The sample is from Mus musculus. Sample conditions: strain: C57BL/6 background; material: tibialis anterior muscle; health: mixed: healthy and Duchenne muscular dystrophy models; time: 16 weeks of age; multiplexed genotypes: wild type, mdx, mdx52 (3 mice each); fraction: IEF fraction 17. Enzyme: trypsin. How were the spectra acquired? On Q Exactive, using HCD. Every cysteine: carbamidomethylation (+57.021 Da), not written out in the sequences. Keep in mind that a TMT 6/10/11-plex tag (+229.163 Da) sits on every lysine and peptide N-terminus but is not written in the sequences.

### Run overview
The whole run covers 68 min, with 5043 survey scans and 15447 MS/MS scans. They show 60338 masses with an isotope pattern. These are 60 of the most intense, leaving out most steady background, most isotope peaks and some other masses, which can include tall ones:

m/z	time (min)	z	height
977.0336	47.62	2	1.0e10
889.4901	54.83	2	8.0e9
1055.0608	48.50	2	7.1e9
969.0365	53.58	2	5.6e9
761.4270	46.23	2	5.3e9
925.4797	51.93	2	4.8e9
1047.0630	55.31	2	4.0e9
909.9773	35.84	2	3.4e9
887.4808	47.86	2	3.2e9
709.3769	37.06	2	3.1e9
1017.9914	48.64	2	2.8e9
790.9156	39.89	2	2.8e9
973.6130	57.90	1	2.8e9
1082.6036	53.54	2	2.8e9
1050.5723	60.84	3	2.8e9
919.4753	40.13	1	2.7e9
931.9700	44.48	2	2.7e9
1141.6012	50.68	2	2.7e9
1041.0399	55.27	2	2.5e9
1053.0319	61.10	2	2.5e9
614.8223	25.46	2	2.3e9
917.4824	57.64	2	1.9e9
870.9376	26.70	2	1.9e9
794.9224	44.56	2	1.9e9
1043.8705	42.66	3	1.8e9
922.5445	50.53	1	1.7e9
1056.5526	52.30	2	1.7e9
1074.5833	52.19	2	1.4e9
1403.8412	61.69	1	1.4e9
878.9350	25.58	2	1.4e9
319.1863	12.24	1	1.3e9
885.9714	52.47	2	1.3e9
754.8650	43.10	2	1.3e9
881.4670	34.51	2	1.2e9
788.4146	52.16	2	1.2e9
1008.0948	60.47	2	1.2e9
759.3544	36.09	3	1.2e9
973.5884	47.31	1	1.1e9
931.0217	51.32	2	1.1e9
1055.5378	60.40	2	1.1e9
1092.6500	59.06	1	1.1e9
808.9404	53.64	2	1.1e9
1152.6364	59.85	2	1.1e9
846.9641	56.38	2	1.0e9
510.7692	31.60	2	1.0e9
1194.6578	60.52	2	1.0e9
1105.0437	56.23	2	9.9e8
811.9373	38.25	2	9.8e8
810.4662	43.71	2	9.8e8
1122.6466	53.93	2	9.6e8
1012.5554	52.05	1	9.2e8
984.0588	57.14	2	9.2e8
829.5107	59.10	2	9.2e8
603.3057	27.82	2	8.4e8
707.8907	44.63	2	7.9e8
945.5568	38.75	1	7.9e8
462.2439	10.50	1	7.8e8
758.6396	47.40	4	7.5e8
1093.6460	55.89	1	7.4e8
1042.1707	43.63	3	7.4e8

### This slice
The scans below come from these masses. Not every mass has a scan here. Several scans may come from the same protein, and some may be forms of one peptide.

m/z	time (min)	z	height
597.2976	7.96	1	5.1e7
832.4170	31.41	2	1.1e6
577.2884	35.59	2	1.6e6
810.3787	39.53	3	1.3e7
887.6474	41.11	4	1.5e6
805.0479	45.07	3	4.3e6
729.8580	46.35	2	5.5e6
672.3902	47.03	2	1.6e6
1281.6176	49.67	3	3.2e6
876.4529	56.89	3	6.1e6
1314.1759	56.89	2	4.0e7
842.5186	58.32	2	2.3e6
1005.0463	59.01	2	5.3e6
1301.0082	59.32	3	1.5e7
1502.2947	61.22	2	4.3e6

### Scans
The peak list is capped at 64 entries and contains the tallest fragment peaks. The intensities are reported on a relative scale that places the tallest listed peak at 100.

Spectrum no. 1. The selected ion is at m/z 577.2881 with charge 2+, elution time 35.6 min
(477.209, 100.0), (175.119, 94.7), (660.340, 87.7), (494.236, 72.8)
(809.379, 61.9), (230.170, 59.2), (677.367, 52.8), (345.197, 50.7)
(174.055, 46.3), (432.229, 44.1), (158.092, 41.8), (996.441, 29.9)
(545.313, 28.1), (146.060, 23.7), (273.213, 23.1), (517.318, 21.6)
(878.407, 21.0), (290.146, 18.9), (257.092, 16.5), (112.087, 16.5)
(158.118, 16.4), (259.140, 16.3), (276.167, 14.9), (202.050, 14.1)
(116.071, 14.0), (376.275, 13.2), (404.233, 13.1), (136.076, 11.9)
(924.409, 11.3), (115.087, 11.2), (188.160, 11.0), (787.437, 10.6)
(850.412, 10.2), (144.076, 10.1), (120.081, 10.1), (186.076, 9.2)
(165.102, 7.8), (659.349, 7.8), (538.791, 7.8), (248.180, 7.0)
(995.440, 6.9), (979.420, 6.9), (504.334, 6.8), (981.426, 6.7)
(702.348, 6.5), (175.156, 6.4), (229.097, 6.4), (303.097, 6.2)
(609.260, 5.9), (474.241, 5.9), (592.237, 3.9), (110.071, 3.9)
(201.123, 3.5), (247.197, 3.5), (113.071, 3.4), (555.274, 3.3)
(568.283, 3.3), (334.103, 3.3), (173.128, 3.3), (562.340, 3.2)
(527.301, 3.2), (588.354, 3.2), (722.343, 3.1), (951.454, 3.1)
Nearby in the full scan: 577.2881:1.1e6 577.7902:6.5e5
Top hit: DSLDW(+31.99)TR
Confidence in the match: probable, 90%
Protein: Bifunctional arginine demethylase and lysyl-hydroxylase JMJD6 (Jmjd6, Q9ERI5)
Labelled peaks:
mz,ion
175.119,y1
276.167,y2
494.236,y3
609.260,y4
722.343,y5
809.379,y6
345.197,b1
432.229,b2
545.313,b3
660.340,b4
878.407,b5
158.092,y1-NH3
259.140,y2-NH3
477.209,y3-NH3
592.237,y4-NH3
527.301,b3-H2O
404.233,a2
517.318,a3
850.412,a5
568.283,p-H2O++
173.128,internal-SL-CO
201.123,internal-SL
334.103,internal-DW(+31.99)
112.087,imm(R-NH3)
230.170,cleaved tag

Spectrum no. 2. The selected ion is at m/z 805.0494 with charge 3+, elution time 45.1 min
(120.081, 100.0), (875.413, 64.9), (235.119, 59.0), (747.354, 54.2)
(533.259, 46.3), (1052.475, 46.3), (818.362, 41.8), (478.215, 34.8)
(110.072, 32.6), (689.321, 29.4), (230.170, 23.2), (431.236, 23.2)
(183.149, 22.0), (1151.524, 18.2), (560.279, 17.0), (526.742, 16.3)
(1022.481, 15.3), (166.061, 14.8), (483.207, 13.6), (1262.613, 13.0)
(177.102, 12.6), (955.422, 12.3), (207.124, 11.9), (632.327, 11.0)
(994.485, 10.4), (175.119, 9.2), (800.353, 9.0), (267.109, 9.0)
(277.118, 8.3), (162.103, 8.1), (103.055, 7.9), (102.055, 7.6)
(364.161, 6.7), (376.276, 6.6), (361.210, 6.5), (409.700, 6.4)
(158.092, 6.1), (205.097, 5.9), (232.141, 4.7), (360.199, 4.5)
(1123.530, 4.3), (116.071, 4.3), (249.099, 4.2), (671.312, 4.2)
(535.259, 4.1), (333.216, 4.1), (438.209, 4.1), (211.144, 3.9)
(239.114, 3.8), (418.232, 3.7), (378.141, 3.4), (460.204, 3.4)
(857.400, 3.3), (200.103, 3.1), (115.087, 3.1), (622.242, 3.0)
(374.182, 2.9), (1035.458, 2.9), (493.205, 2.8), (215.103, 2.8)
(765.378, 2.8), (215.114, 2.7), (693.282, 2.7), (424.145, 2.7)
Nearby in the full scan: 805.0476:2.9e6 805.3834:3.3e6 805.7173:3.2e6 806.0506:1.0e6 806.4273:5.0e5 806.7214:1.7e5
Top hit: MGDVDAGFEPLPHEEEAQGR
Confidence in the match: confident, 99%
Protein: Hemicentin-2 (Hmcn2, A2AJ76)
Labelled peaks:
mz,ion
175.119,y1
232.141,y2
360.199,y3
431.236,y4
560.279,y5
689.321,y6
818.362,y7
955.422,y8
478.215,y8++
1052.475,y9
526.742,y9++
1262.613,y11
361.210,b1
418.232,b2
533.259,b3
632.327,b4
747.354,b5
875.413,b7
1022.481,b8
1151.524,b9
158.092,y1-NH3
215.114,y2-NH3
671.312,y6-H2O
800.353,y7-H2O
1035.458,y9-NH3
857.400,b7-H2O
333.216,a1
994.485,a8
1123.530,a9
177.102,internal-GF-CO
183.149,internal-PL-CO
200.103,internal-AQ
205.097,internal-GF
207.124,internal-PH-CO
211.144,internal-PL
215.103,internal-DV
235.119,internal-PH
239.114,internal-HE-CO
249.099,internal-HE-H2O
267.109,internal-HE
277.118,internal-FE
364.161,internal-PHE
493.205,internal-PHEE
693.282,internal-PHEEEA
102.055,imm(E)
110.072,imm(H)
120.081,imm(F)
230.170,cleaved tag

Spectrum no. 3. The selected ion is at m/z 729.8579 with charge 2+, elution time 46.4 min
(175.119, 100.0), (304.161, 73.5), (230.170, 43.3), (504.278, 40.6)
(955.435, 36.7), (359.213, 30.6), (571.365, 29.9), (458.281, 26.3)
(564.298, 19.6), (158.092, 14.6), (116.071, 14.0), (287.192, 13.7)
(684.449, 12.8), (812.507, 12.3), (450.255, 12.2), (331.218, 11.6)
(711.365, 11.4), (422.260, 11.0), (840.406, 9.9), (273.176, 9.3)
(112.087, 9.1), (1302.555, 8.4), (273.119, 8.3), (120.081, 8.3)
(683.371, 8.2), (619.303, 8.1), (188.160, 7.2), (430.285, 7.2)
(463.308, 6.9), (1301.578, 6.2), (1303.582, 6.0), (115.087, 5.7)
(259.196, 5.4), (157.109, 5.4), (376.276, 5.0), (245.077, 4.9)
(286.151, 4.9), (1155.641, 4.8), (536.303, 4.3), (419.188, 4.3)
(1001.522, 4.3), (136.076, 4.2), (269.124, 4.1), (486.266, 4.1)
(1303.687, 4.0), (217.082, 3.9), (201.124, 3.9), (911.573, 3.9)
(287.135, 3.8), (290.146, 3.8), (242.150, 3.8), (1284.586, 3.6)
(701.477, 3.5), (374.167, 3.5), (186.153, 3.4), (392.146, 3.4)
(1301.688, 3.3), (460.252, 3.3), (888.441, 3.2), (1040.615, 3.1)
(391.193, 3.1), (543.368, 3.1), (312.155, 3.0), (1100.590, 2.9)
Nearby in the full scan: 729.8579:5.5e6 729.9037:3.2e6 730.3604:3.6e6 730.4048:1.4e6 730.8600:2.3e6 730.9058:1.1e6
Top hit: GYNFEDLTDR
Confidence in the match: confident, 99%
Protein: WD repeat-containing protein 26 (Wdr26, Q8C6G8)
Labelled peaks:
mz,ion
175.119,y1
290.146,y2
391.193,y3
504.278,y4
619.303,y5
287.192,b1
450.255,b2
564.298,b3
711.365,b4
840.406,b5
955.435,b6
1284.586,b9
157.109,y1-H2O
158.092,y1-NH3
273.119,y2-NH3
374.167,y3-NH3
486.266,y4-H2O
259.196,a1
422.260,a2
536.303,a3
683.371,a4
217.082,internal-TD
245.077,internal-ED
392.146,internal-FED
112.087,imm(R-NH3)
120.081,imm(F)
136.076,imm(Y)
230.170,cleaved tag

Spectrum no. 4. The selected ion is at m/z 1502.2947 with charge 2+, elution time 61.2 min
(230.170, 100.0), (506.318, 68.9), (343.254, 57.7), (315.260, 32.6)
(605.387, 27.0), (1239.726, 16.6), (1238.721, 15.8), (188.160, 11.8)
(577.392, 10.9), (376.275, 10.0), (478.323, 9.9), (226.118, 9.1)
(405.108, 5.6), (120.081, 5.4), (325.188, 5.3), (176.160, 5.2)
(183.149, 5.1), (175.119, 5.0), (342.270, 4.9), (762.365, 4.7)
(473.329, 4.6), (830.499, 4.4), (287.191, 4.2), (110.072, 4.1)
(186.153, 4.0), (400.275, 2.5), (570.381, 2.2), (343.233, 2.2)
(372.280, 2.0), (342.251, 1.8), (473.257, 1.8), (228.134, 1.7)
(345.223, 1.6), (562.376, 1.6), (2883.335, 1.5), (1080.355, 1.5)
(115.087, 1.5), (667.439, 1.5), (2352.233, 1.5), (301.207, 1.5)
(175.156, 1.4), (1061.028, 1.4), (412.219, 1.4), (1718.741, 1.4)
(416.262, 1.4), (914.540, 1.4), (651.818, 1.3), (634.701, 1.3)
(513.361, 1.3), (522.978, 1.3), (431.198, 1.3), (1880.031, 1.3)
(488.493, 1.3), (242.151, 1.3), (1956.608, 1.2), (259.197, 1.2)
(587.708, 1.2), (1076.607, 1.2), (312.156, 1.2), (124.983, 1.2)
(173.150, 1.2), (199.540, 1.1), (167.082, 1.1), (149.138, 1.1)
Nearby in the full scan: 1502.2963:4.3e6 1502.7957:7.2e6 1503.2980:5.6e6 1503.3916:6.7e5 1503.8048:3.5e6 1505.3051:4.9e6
Top hit: IYVPQVCEDVFADPLNSAVQLAGLR
Confidence in the match: probable, 90%
Protein: Armadillo repeat-containing protein 10 (Armc10, Q9D0L7)
Labelled peaks:
mz,ion
175.119,y1
345.223,y3
416.262,y4
914.540,y9
1238.721,y12
343.254,b1
506.318,b2
605.387,b3
830.499,b5
315.260,a1
478.323,a2
577.392,a3
226.118,internal-PQ
228.134,internal-QV
242.151,internal-QL
325.188,internal-VPQ
405.108,internal-CED
412.219,internal-PLNS
120.081,imm(F)
230.170,cleaved tag
1239.726,y12 isotope

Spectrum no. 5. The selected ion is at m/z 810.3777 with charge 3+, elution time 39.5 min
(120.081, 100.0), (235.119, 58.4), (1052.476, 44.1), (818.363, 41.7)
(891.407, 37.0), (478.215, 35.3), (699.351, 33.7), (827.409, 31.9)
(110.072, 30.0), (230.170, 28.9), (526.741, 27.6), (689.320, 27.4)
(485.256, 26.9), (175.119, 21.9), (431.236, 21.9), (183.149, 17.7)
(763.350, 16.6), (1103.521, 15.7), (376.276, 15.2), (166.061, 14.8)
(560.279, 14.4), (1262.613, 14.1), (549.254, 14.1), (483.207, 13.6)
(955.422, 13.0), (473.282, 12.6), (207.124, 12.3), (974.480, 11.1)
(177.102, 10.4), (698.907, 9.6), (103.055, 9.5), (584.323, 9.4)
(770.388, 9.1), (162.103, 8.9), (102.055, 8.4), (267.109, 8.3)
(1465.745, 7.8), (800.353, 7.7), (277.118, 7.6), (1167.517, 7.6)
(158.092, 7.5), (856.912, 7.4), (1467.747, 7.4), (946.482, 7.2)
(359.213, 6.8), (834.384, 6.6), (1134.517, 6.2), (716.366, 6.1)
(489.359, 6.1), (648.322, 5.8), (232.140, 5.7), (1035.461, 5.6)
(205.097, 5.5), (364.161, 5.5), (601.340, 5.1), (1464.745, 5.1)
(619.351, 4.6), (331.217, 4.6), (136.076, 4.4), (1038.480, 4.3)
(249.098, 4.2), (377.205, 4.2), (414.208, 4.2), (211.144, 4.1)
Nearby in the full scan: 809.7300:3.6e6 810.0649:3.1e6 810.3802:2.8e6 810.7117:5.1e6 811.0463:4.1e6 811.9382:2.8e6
Against scan 2, the neutral mass is about 15.98 Da heavier. The peaks in common include scan 2's y5, y6, y7, y8, y8++, y9, y9++ and y11. Shifted by that mass: scan 2's b1 to 377.205, b3 to 549.254, b4 to 648.322, b5 to 763.350, b7 to 891.407.
Top hit: M(+15.99)GDVDAGFEPLPHEEEAQGR
Confidence in the match: confident, 99%
Protein: Hemicentin-2 (Hmcn2, A2AJ76)
Labelled peaks:
mz,ion
175.119,y1
232.140,y2
431.236,y4
560.279,y5
689.320,y6
818.363,y7
955.422,y8
478.215,y8++
1052.476,y9
526.741,y9++
1262.613,y11
377.205,b1
549.254,b3
648.322,b4
763.350,b5
834.384,b6
891.407,b7
1038.480,b8
1167.517,b9
1035.461,b17++
158.092,y1-NH3
414.208,y4-NH3
800.353,y7-H2O
485.256,b3-CH4SO
584.323,b4-CH4SO
699.351,b5-CH4SO
770.388,b6-CH4SO
827.409,b7-CH4SO
974.480,b8-CH4SO
1103.521,b9-CH4SO
177.102,internal-GF-CO
183.149,internal-PL-CO
205.097,internal-GF
207.124,internal-PH-CO
211.144,internal-PL
235.119,internal-PH
249.098,internal-HE-H2O
267.109,internal-HE
277.118,internal-FE
364.161,internal-PHE
102.055,imm(E)
110.072,imm(H)
120.081,imm(F)
230.170,cleaved tag

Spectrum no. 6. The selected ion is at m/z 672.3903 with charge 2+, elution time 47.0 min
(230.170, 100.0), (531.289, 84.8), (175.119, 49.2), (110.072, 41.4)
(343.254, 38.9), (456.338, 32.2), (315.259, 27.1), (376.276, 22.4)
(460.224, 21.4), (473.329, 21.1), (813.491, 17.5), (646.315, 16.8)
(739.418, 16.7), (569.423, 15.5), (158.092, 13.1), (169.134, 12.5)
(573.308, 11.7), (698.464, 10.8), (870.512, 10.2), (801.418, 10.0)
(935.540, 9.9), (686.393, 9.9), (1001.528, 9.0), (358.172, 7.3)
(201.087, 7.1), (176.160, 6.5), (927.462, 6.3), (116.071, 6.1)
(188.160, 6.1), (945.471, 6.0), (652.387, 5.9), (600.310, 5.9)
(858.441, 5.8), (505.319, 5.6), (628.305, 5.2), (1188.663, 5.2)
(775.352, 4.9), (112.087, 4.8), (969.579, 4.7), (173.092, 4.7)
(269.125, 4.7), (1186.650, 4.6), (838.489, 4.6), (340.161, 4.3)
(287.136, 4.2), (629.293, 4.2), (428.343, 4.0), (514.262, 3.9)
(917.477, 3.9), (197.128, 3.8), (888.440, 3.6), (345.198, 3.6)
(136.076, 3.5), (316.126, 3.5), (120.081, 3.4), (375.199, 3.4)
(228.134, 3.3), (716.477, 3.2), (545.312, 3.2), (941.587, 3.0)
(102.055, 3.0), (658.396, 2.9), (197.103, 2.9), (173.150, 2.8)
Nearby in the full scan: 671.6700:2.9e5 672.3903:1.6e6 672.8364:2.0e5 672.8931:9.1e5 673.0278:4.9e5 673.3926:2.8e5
Top hit: ILIEN(+0.98)GVAER
Confidence in the match: confident, 99%
Protein: RNA cytidine acetyltransferase (Nat10, Q8K224)
Labelled peaks:
mz,ion
175.119,y1
375.199,y3
531.289,y5
646.315,y6
775.352,y7
888.440,y8
1001.528,y9
343.254,b1
456.338,b2
569.423,b3
698.464,b4
813.491,b5
870.512,b6
969.579,b7
158.092,y1-NH3
287.136,y2-NH3
358.172,y3-NH3
514.262,y5-NH3
628.305,y6-H2O
629.293,y6-NH3
315.259,a1
428.343,a2
941.587,a7
173.092,internal-AE-CO
201.087,internal-AE
228.134,internal-GVA
102.055,imm(E)
112.087,imm(R-NH3)
230.170,cleaved tag

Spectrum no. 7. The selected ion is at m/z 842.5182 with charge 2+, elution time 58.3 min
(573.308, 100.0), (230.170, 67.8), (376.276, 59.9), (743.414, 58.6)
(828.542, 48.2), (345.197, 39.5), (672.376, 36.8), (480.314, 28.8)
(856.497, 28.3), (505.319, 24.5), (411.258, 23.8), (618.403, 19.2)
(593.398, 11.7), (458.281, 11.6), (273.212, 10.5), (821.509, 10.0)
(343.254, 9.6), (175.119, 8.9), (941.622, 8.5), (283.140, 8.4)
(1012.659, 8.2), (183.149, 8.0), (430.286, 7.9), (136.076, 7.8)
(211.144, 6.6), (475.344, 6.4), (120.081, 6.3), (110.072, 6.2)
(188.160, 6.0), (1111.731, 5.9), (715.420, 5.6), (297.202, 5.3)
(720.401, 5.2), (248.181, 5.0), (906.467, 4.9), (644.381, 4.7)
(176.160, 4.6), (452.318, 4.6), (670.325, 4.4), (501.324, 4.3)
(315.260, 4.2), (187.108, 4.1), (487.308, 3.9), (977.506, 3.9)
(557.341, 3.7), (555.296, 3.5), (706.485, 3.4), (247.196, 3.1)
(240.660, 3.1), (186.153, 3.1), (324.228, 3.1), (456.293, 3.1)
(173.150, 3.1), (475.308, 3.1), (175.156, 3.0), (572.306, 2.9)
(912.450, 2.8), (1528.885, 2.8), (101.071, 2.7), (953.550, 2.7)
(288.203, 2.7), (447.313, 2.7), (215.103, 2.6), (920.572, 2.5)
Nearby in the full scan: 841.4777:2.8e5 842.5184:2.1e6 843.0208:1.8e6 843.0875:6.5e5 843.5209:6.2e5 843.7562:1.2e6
Top hit: DLDVALPIIEK
Confidence in the match: confident, 99%
Protein: Putative deoxyribonuclease TATDN3 (Tatdn3, Q3U1C6)
Labelled peaks:
mz,ion
376.276,y1
505.319,y2
618.403,y3
828.542,y5
941.622,y6
1012.659,y7
1111.731,y8
345.197,b1
458.281,b2
573.308,b3
672.376,b4
743.414,b5
856.497,b6
953.550,b7
487.308,y2-H2O
555.296,b3-H2O
430.286,a2
644.381,a4
715.420,a5
183.149,internal-LP-CO
187.108,internal-DV-CO
211.144,internal-LP
215.103,internal-DV
324.228,internal-LPI
230.170,cleaved tag

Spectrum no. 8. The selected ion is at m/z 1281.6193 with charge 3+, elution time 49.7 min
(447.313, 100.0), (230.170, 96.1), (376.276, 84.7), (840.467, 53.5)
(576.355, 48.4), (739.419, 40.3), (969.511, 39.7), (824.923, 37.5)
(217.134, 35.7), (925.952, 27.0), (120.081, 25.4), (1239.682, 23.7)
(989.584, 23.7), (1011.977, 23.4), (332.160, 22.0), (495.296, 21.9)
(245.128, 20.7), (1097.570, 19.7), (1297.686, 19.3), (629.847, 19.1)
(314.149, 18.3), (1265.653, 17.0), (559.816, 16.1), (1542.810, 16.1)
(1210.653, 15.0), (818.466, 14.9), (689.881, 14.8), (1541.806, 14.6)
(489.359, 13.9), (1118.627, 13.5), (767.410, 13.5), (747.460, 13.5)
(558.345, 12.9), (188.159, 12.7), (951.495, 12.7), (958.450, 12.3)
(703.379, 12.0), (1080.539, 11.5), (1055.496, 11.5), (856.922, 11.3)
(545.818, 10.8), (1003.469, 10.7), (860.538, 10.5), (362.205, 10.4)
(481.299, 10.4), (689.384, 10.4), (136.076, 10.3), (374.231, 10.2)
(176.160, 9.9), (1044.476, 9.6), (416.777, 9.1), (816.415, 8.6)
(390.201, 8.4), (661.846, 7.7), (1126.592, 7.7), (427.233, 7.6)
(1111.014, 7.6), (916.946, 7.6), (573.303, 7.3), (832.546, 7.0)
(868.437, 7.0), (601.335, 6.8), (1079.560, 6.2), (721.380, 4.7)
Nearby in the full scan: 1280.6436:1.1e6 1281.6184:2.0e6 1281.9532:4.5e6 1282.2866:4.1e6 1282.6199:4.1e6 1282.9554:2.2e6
Top hit: CKLEEM(+15.99)GFQDSDGDSQPFSLQETYEAK
Confidence in the match: confident, 99%
Protein: Septin-8 (Septin8, Q8CHH9)
Labelled peaks:
mz,ion
376.276,y1
447.313,y2
576.355,y3
739.419,y4
840.467,y5
969.511,y6
1097.570,y7
1210.653,y8
1297.686,y9
1541.806,y11
390.201,b1
747.460,b2
374.231,b2++
860.538,b3
989.584,b4
495.296,b4++
1118.627,b5
559.816,b5++
1265.653,b6
661.846,b7++
856.922,b10++
558.345,y3-H2O
951.495,y6-H2O
1079.560,y7-H2O
1080.539,y7-NH3
362.205,a1
832.546,a3
217.134,internal-PF-CO
245.128,internal-PF
314.149,internal-PFS-H2O
332.160,internal-PFS
573.303,internal-PFSLQ
120.081,imm(F)
136.076,imm(Y)
230.170,cleaved tag
1542.810,y11 isotope

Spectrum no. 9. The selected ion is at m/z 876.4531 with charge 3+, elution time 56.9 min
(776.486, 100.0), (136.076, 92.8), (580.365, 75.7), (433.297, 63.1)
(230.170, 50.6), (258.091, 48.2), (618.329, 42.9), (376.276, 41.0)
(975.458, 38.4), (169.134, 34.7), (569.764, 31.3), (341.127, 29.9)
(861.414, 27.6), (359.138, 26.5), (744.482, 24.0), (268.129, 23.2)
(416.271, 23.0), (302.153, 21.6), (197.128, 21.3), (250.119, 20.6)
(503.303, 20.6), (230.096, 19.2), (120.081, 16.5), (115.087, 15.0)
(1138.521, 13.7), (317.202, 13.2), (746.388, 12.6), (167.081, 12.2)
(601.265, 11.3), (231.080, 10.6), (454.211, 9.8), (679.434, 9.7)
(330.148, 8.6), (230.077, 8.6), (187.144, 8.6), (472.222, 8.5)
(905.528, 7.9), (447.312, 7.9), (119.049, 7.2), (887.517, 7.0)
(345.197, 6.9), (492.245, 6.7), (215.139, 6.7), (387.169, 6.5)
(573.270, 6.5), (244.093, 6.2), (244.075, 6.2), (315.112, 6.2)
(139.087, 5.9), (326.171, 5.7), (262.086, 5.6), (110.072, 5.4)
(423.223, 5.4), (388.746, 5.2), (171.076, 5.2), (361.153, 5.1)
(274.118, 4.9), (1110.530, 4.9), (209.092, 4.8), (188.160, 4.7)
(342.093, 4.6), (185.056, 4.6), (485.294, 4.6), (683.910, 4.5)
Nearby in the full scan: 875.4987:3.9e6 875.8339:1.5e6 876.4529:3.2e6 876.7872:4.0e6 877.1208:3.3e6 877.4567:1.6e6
Top hit: SVSDQDNYIPCTLEPVFGK
Confidence in the match: confident, 99%
Protein: Dysferlin (Dysf, Q9ESD7)
Labelled peaks:
mz,ion
376.276,y1
433.297,y2
580.365,y3
679.434,y4
776.486,y5
388.746,y5++
905.528,y6
317.202,b1
416.271,b2
503.303,b3
618.329,b4
746.388,b5
861.414,b6
975.458,b7
1138.521,b8
887.517,y6-H2O
485.294,b3-H2O
1110.530,a8
169.134,internal-PV-CO
187.144,internal-TL-CO
197.128,internal-PV
215.139,internal-TL
230.077,internal-DN
230.096,internal-PC-CO
244.075,internal-CT-H2O
244.093,internal-DQ
258.091,internal-PC
262.086,internal-CT
326.171,internal-EPV
341.127,internal-PCT-H2O
359.138,internal-PCT
472.222,internal-IPCT
601.265,internal-PCTLE
120.081,imm(F)
136.076,imm(Y)
230.170,cleaved tag

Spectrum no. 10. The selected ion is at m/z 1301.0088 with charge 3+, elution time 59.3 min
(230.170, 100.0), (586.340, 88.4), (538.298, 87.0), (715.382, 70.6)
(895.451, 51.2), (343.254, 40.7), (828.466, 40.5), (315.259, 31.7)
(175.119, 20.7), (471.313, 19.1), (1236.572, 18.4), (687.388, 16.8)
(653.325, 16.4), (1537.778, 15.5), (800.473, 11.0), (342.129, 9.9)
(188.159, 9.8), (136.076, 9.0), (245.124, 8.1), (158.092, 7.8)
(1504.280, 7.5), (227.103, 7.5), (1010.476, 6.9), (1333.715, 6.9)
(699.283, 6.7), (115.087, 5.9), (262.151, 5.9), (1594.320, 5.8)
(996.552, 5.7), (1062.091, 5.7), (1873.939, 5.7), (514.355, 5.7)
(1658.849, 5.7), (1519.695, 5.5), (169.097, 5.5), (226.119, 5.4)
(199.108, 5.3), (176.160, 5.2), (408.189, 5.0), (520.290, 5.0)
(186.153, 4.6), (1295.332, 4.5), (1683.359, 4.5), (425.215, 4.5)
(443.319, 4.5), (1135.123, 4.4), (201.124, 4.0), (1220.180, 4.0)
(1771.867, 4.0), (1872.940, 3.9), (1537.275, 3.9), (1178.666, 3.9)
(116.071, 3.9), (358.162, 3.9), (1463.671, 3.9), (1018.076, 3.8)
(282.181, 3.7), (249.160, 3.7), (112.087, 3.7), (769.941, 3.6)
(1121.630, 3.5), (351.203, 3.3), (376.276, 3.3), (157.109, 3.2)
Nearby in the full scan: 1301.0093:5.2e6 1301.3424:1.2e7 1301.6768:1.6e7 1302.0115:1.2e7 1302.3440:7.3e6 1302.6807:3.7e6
Top hit: IQDEIPALSVSRPQTGLSFLGPEPEDLEDLYSR
Confidence in the match: confident, 99%
Protein: 26S proteasome regulatory subunit 6B (Psmc4, P54775)
Labelled peaks:
mz,ion
175.119,y1
262.151,y2
425.215,y3
538.298,y4
653.325,y5
895.451,y7
1010.476,y8
1236.572,y10
1519.695,y13
1537.275,y28++
343.254,b1
471.313,b2
586.340,b3
715.382,b4
828.466,b5
996.552,b7
769.941,b12++
1018.076,b17++
1135.123,b19++
1220.180,b21++
157.109,y1-H2O
158.092,y1-NH3
245.124,y2-NH3
408.189,y3-NH3
520.290,y4-H2O
1178.666,b9-H2O
315.259,a1
443.319,a2
687.388,a4
800.473,a5
1295.332,p-NH3+++
169.097,internal-PA
199.108,internal-PE-CO
201.124,internal-LS
226.119,internal-PQ
227.103,internal-PE
282.181,internal-IPA
342.129,internal-PED
358.162,internal-DEI
699.283,internal-PEDLED
112.087,imm(R-NH3)
136.076,imm(Y)
230.170,cleaved tag

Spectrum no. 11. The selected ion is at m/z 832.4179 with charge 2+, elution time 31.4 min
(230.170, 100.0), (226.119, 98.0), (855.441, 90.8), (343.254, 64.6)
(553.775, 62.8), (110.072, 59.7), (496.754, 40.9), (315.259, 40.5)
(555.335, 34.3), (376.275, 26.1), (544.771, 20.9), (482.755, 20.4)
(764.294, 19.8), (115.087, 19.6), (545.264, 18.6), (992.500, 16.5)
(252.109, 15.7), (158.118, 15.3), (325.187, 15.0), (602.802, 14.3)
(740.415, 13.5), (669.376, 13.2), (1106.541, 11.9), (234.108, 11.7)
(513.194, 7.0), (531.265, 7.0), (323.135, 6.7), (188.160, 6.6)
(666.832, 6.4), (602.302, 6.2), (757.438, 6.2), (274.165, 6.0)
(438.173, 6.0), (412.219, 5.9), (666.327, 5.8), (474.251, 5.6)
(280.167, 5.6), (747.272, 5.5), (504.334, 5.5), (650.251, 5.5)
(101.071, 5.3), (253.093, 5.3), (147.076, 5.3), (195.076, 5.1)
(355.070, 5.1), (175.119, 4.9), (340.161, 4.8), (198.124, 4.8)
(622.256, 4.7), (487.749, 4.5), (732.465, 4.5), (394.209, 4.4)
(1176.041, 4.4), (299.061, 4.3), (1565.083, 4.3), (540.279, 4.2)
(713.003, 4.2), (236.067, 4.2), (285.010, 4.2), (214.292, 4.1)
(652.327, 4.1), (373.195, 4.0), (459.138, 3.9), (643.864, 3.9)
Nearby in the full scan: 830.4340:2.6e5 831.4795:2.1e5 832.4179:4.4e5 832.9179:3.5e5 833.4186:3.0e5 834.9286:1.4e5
Top hit: LPDNADHNPQVSQ
Confidence in the match: confident, 99%
Protein: Protein ecdysoneless homolog (Ecd, Q9CS74)
Labelled peaks:
mz,ion
147.076,y1
234.108,y2
343.254,b1
555.335,b3
669.376,b4
740.415,b5
855.441,b6
992.500,b7
496.754,b7++
1106.541,b8
553.775,b8++
602.302,b9++
666.327,b10++
540.279,y5-H2O
487.749,b7-H2O++
544.771,b8-H2O++
545.264,b8-NH3++
315.259,a1
198.124,internal-PQ-CO
226.119,internal-PQ
252.109,internal-HN
253.093,internal-DH
325.187,internal-PQV
340.161,internal-NPQ
412.219,internal-PQVS
438.173,internal-NADH
513.194,internal-PDNAD
650.251,internal-PDNADH
101.071,imm(Q)
110.072,imm(H)
230.170,cleaved tag
666.832,b10++ isotope

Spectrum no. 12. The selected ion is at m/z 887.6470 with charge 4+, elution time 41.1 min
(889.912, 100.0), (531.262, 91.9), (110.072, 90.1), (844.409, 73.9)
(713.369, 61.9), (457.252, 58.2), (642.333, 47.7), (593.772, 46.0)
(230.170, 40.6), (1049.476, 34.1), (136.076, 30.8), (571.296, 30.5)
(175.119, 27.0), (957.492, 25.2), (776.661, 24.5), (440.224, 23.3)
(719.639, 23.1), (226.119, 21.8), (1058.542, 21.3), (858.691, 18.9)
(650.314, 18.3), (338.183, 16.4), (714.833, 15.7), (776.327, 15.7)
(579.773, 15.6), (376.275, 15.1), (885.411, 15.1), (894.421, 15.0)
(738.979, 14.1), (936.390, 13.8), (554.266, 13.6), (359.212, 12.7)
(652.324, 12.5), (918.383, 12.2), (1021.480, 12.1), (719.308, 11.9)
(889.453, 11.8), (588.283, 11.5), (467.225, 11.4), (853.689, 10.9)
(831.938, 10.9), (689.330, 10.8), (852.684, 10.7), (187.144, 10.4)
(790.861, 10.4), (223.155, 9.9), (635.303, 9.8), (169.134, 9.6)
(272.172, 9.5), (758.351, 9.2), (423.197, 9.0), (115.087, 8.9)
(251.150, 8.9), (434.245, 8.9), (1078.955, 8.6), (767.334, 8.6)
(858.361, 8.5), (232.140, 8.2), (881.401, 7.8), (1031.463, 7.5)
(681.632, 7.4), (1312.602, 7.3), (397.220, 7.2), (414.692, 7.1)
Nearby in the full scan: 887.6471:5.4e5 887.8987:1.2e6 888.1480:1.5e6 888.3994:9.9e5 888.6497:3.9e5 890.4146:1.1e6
Top hit: EGDGTCSLHIESTHGDDDGNYTIMAANPQGR
Confidence in the match: confident, 99%
Protein: Myopalladin (Mypn, Q5DTJ9)
Labelled peaks:
mz,ion
175.119,y1
232.140,y2
457.252,y4
571.296,y5
642.333,y6
713.369,y7
844.409,y8
957.492,y9
1058.542,y10
359.212,b1
531.262,b3
588.283,b4
689.330,b5
936.390,b7
1049.476,b8
593.772,b9++
650.314,b10++
714.833,b11++
758.351,b12++
719.308,b18+++
776.327,b20+++
440.224,y4-NH3
554.266,y5-NH3
918.383,b7-H2O
1031.463,b8-H2O
1021.480,a8
223.155,internal-LH-CO
226.119,internal-PQ
251.150,internal-LH
338.183,internal-SLH
467.225,internal-HIES
110.072,imm(H)
136.076,imm(Y)
230.170,cleaved tag
719.639,b18+++ isotope
776.661,b20+++ isotope

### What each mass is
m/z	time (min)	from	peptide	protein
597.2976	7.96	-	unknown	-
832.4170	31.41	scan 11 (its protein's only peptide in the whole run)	LPDNADHNPQVSQ	Ecd (rests on one peptide)
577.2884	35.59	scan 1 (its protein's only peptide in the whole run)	DSLDW(+31.99)TR	Jmjd6 (rests on one peptide)
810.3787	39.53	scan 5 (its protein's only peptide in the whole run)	M(+15.99)GDVDAGFEPLPHEEEAQGR	Hmcn2 (rests on one peptide)
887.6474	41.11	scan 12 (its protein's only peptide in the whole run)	EGDGTCSLHIESTHGDDDGNYTIMAANPQGR	Mypn (rests on one peptide)
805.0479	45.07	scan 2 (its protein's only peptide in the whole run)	MGDVDAGFEPLPHEEEAQGR	Hmcn2 (rests on one peptide)
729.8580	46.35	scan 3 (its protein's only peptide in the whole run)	GYNFEDLTDR	Wdr26 (rests on one peptide)
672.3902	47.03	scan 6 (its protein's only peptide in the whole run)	ILIEN(+0.98)GVAER	Nat10 (rests on one peptide)
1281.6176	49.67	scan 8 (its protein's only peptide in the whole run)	CKLEEM(+15.99)GFQDSDGDSQPFSLQETYEAK	Septin8 (rests on one peptide)
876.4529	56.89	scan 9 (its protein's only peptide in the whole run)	SVSDQDNYIPCTLEPVFGK	Dysf (rests on one peptide)
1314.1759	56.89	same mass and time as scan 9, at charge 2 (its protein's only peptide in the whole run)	SVSDQDNYIPCTLEPVFGK	Dysf (rests on one peptide)
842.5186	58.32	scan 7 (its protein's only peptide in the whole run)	DLDVALPIIEK	Tatdn3 (rests on one peptide)
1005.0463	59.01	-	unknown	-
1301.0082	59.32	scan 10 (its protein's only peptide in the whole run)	IQDEIPALSVSRPQTGLSFLGPEPEDLEDLYSR	Psmc4 (rests on one peptide)
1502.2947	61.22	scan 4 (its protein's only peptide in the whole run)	IYVPQVCEDVFADPLNSAVQLAGLR	Armc10 (rests on one peptide)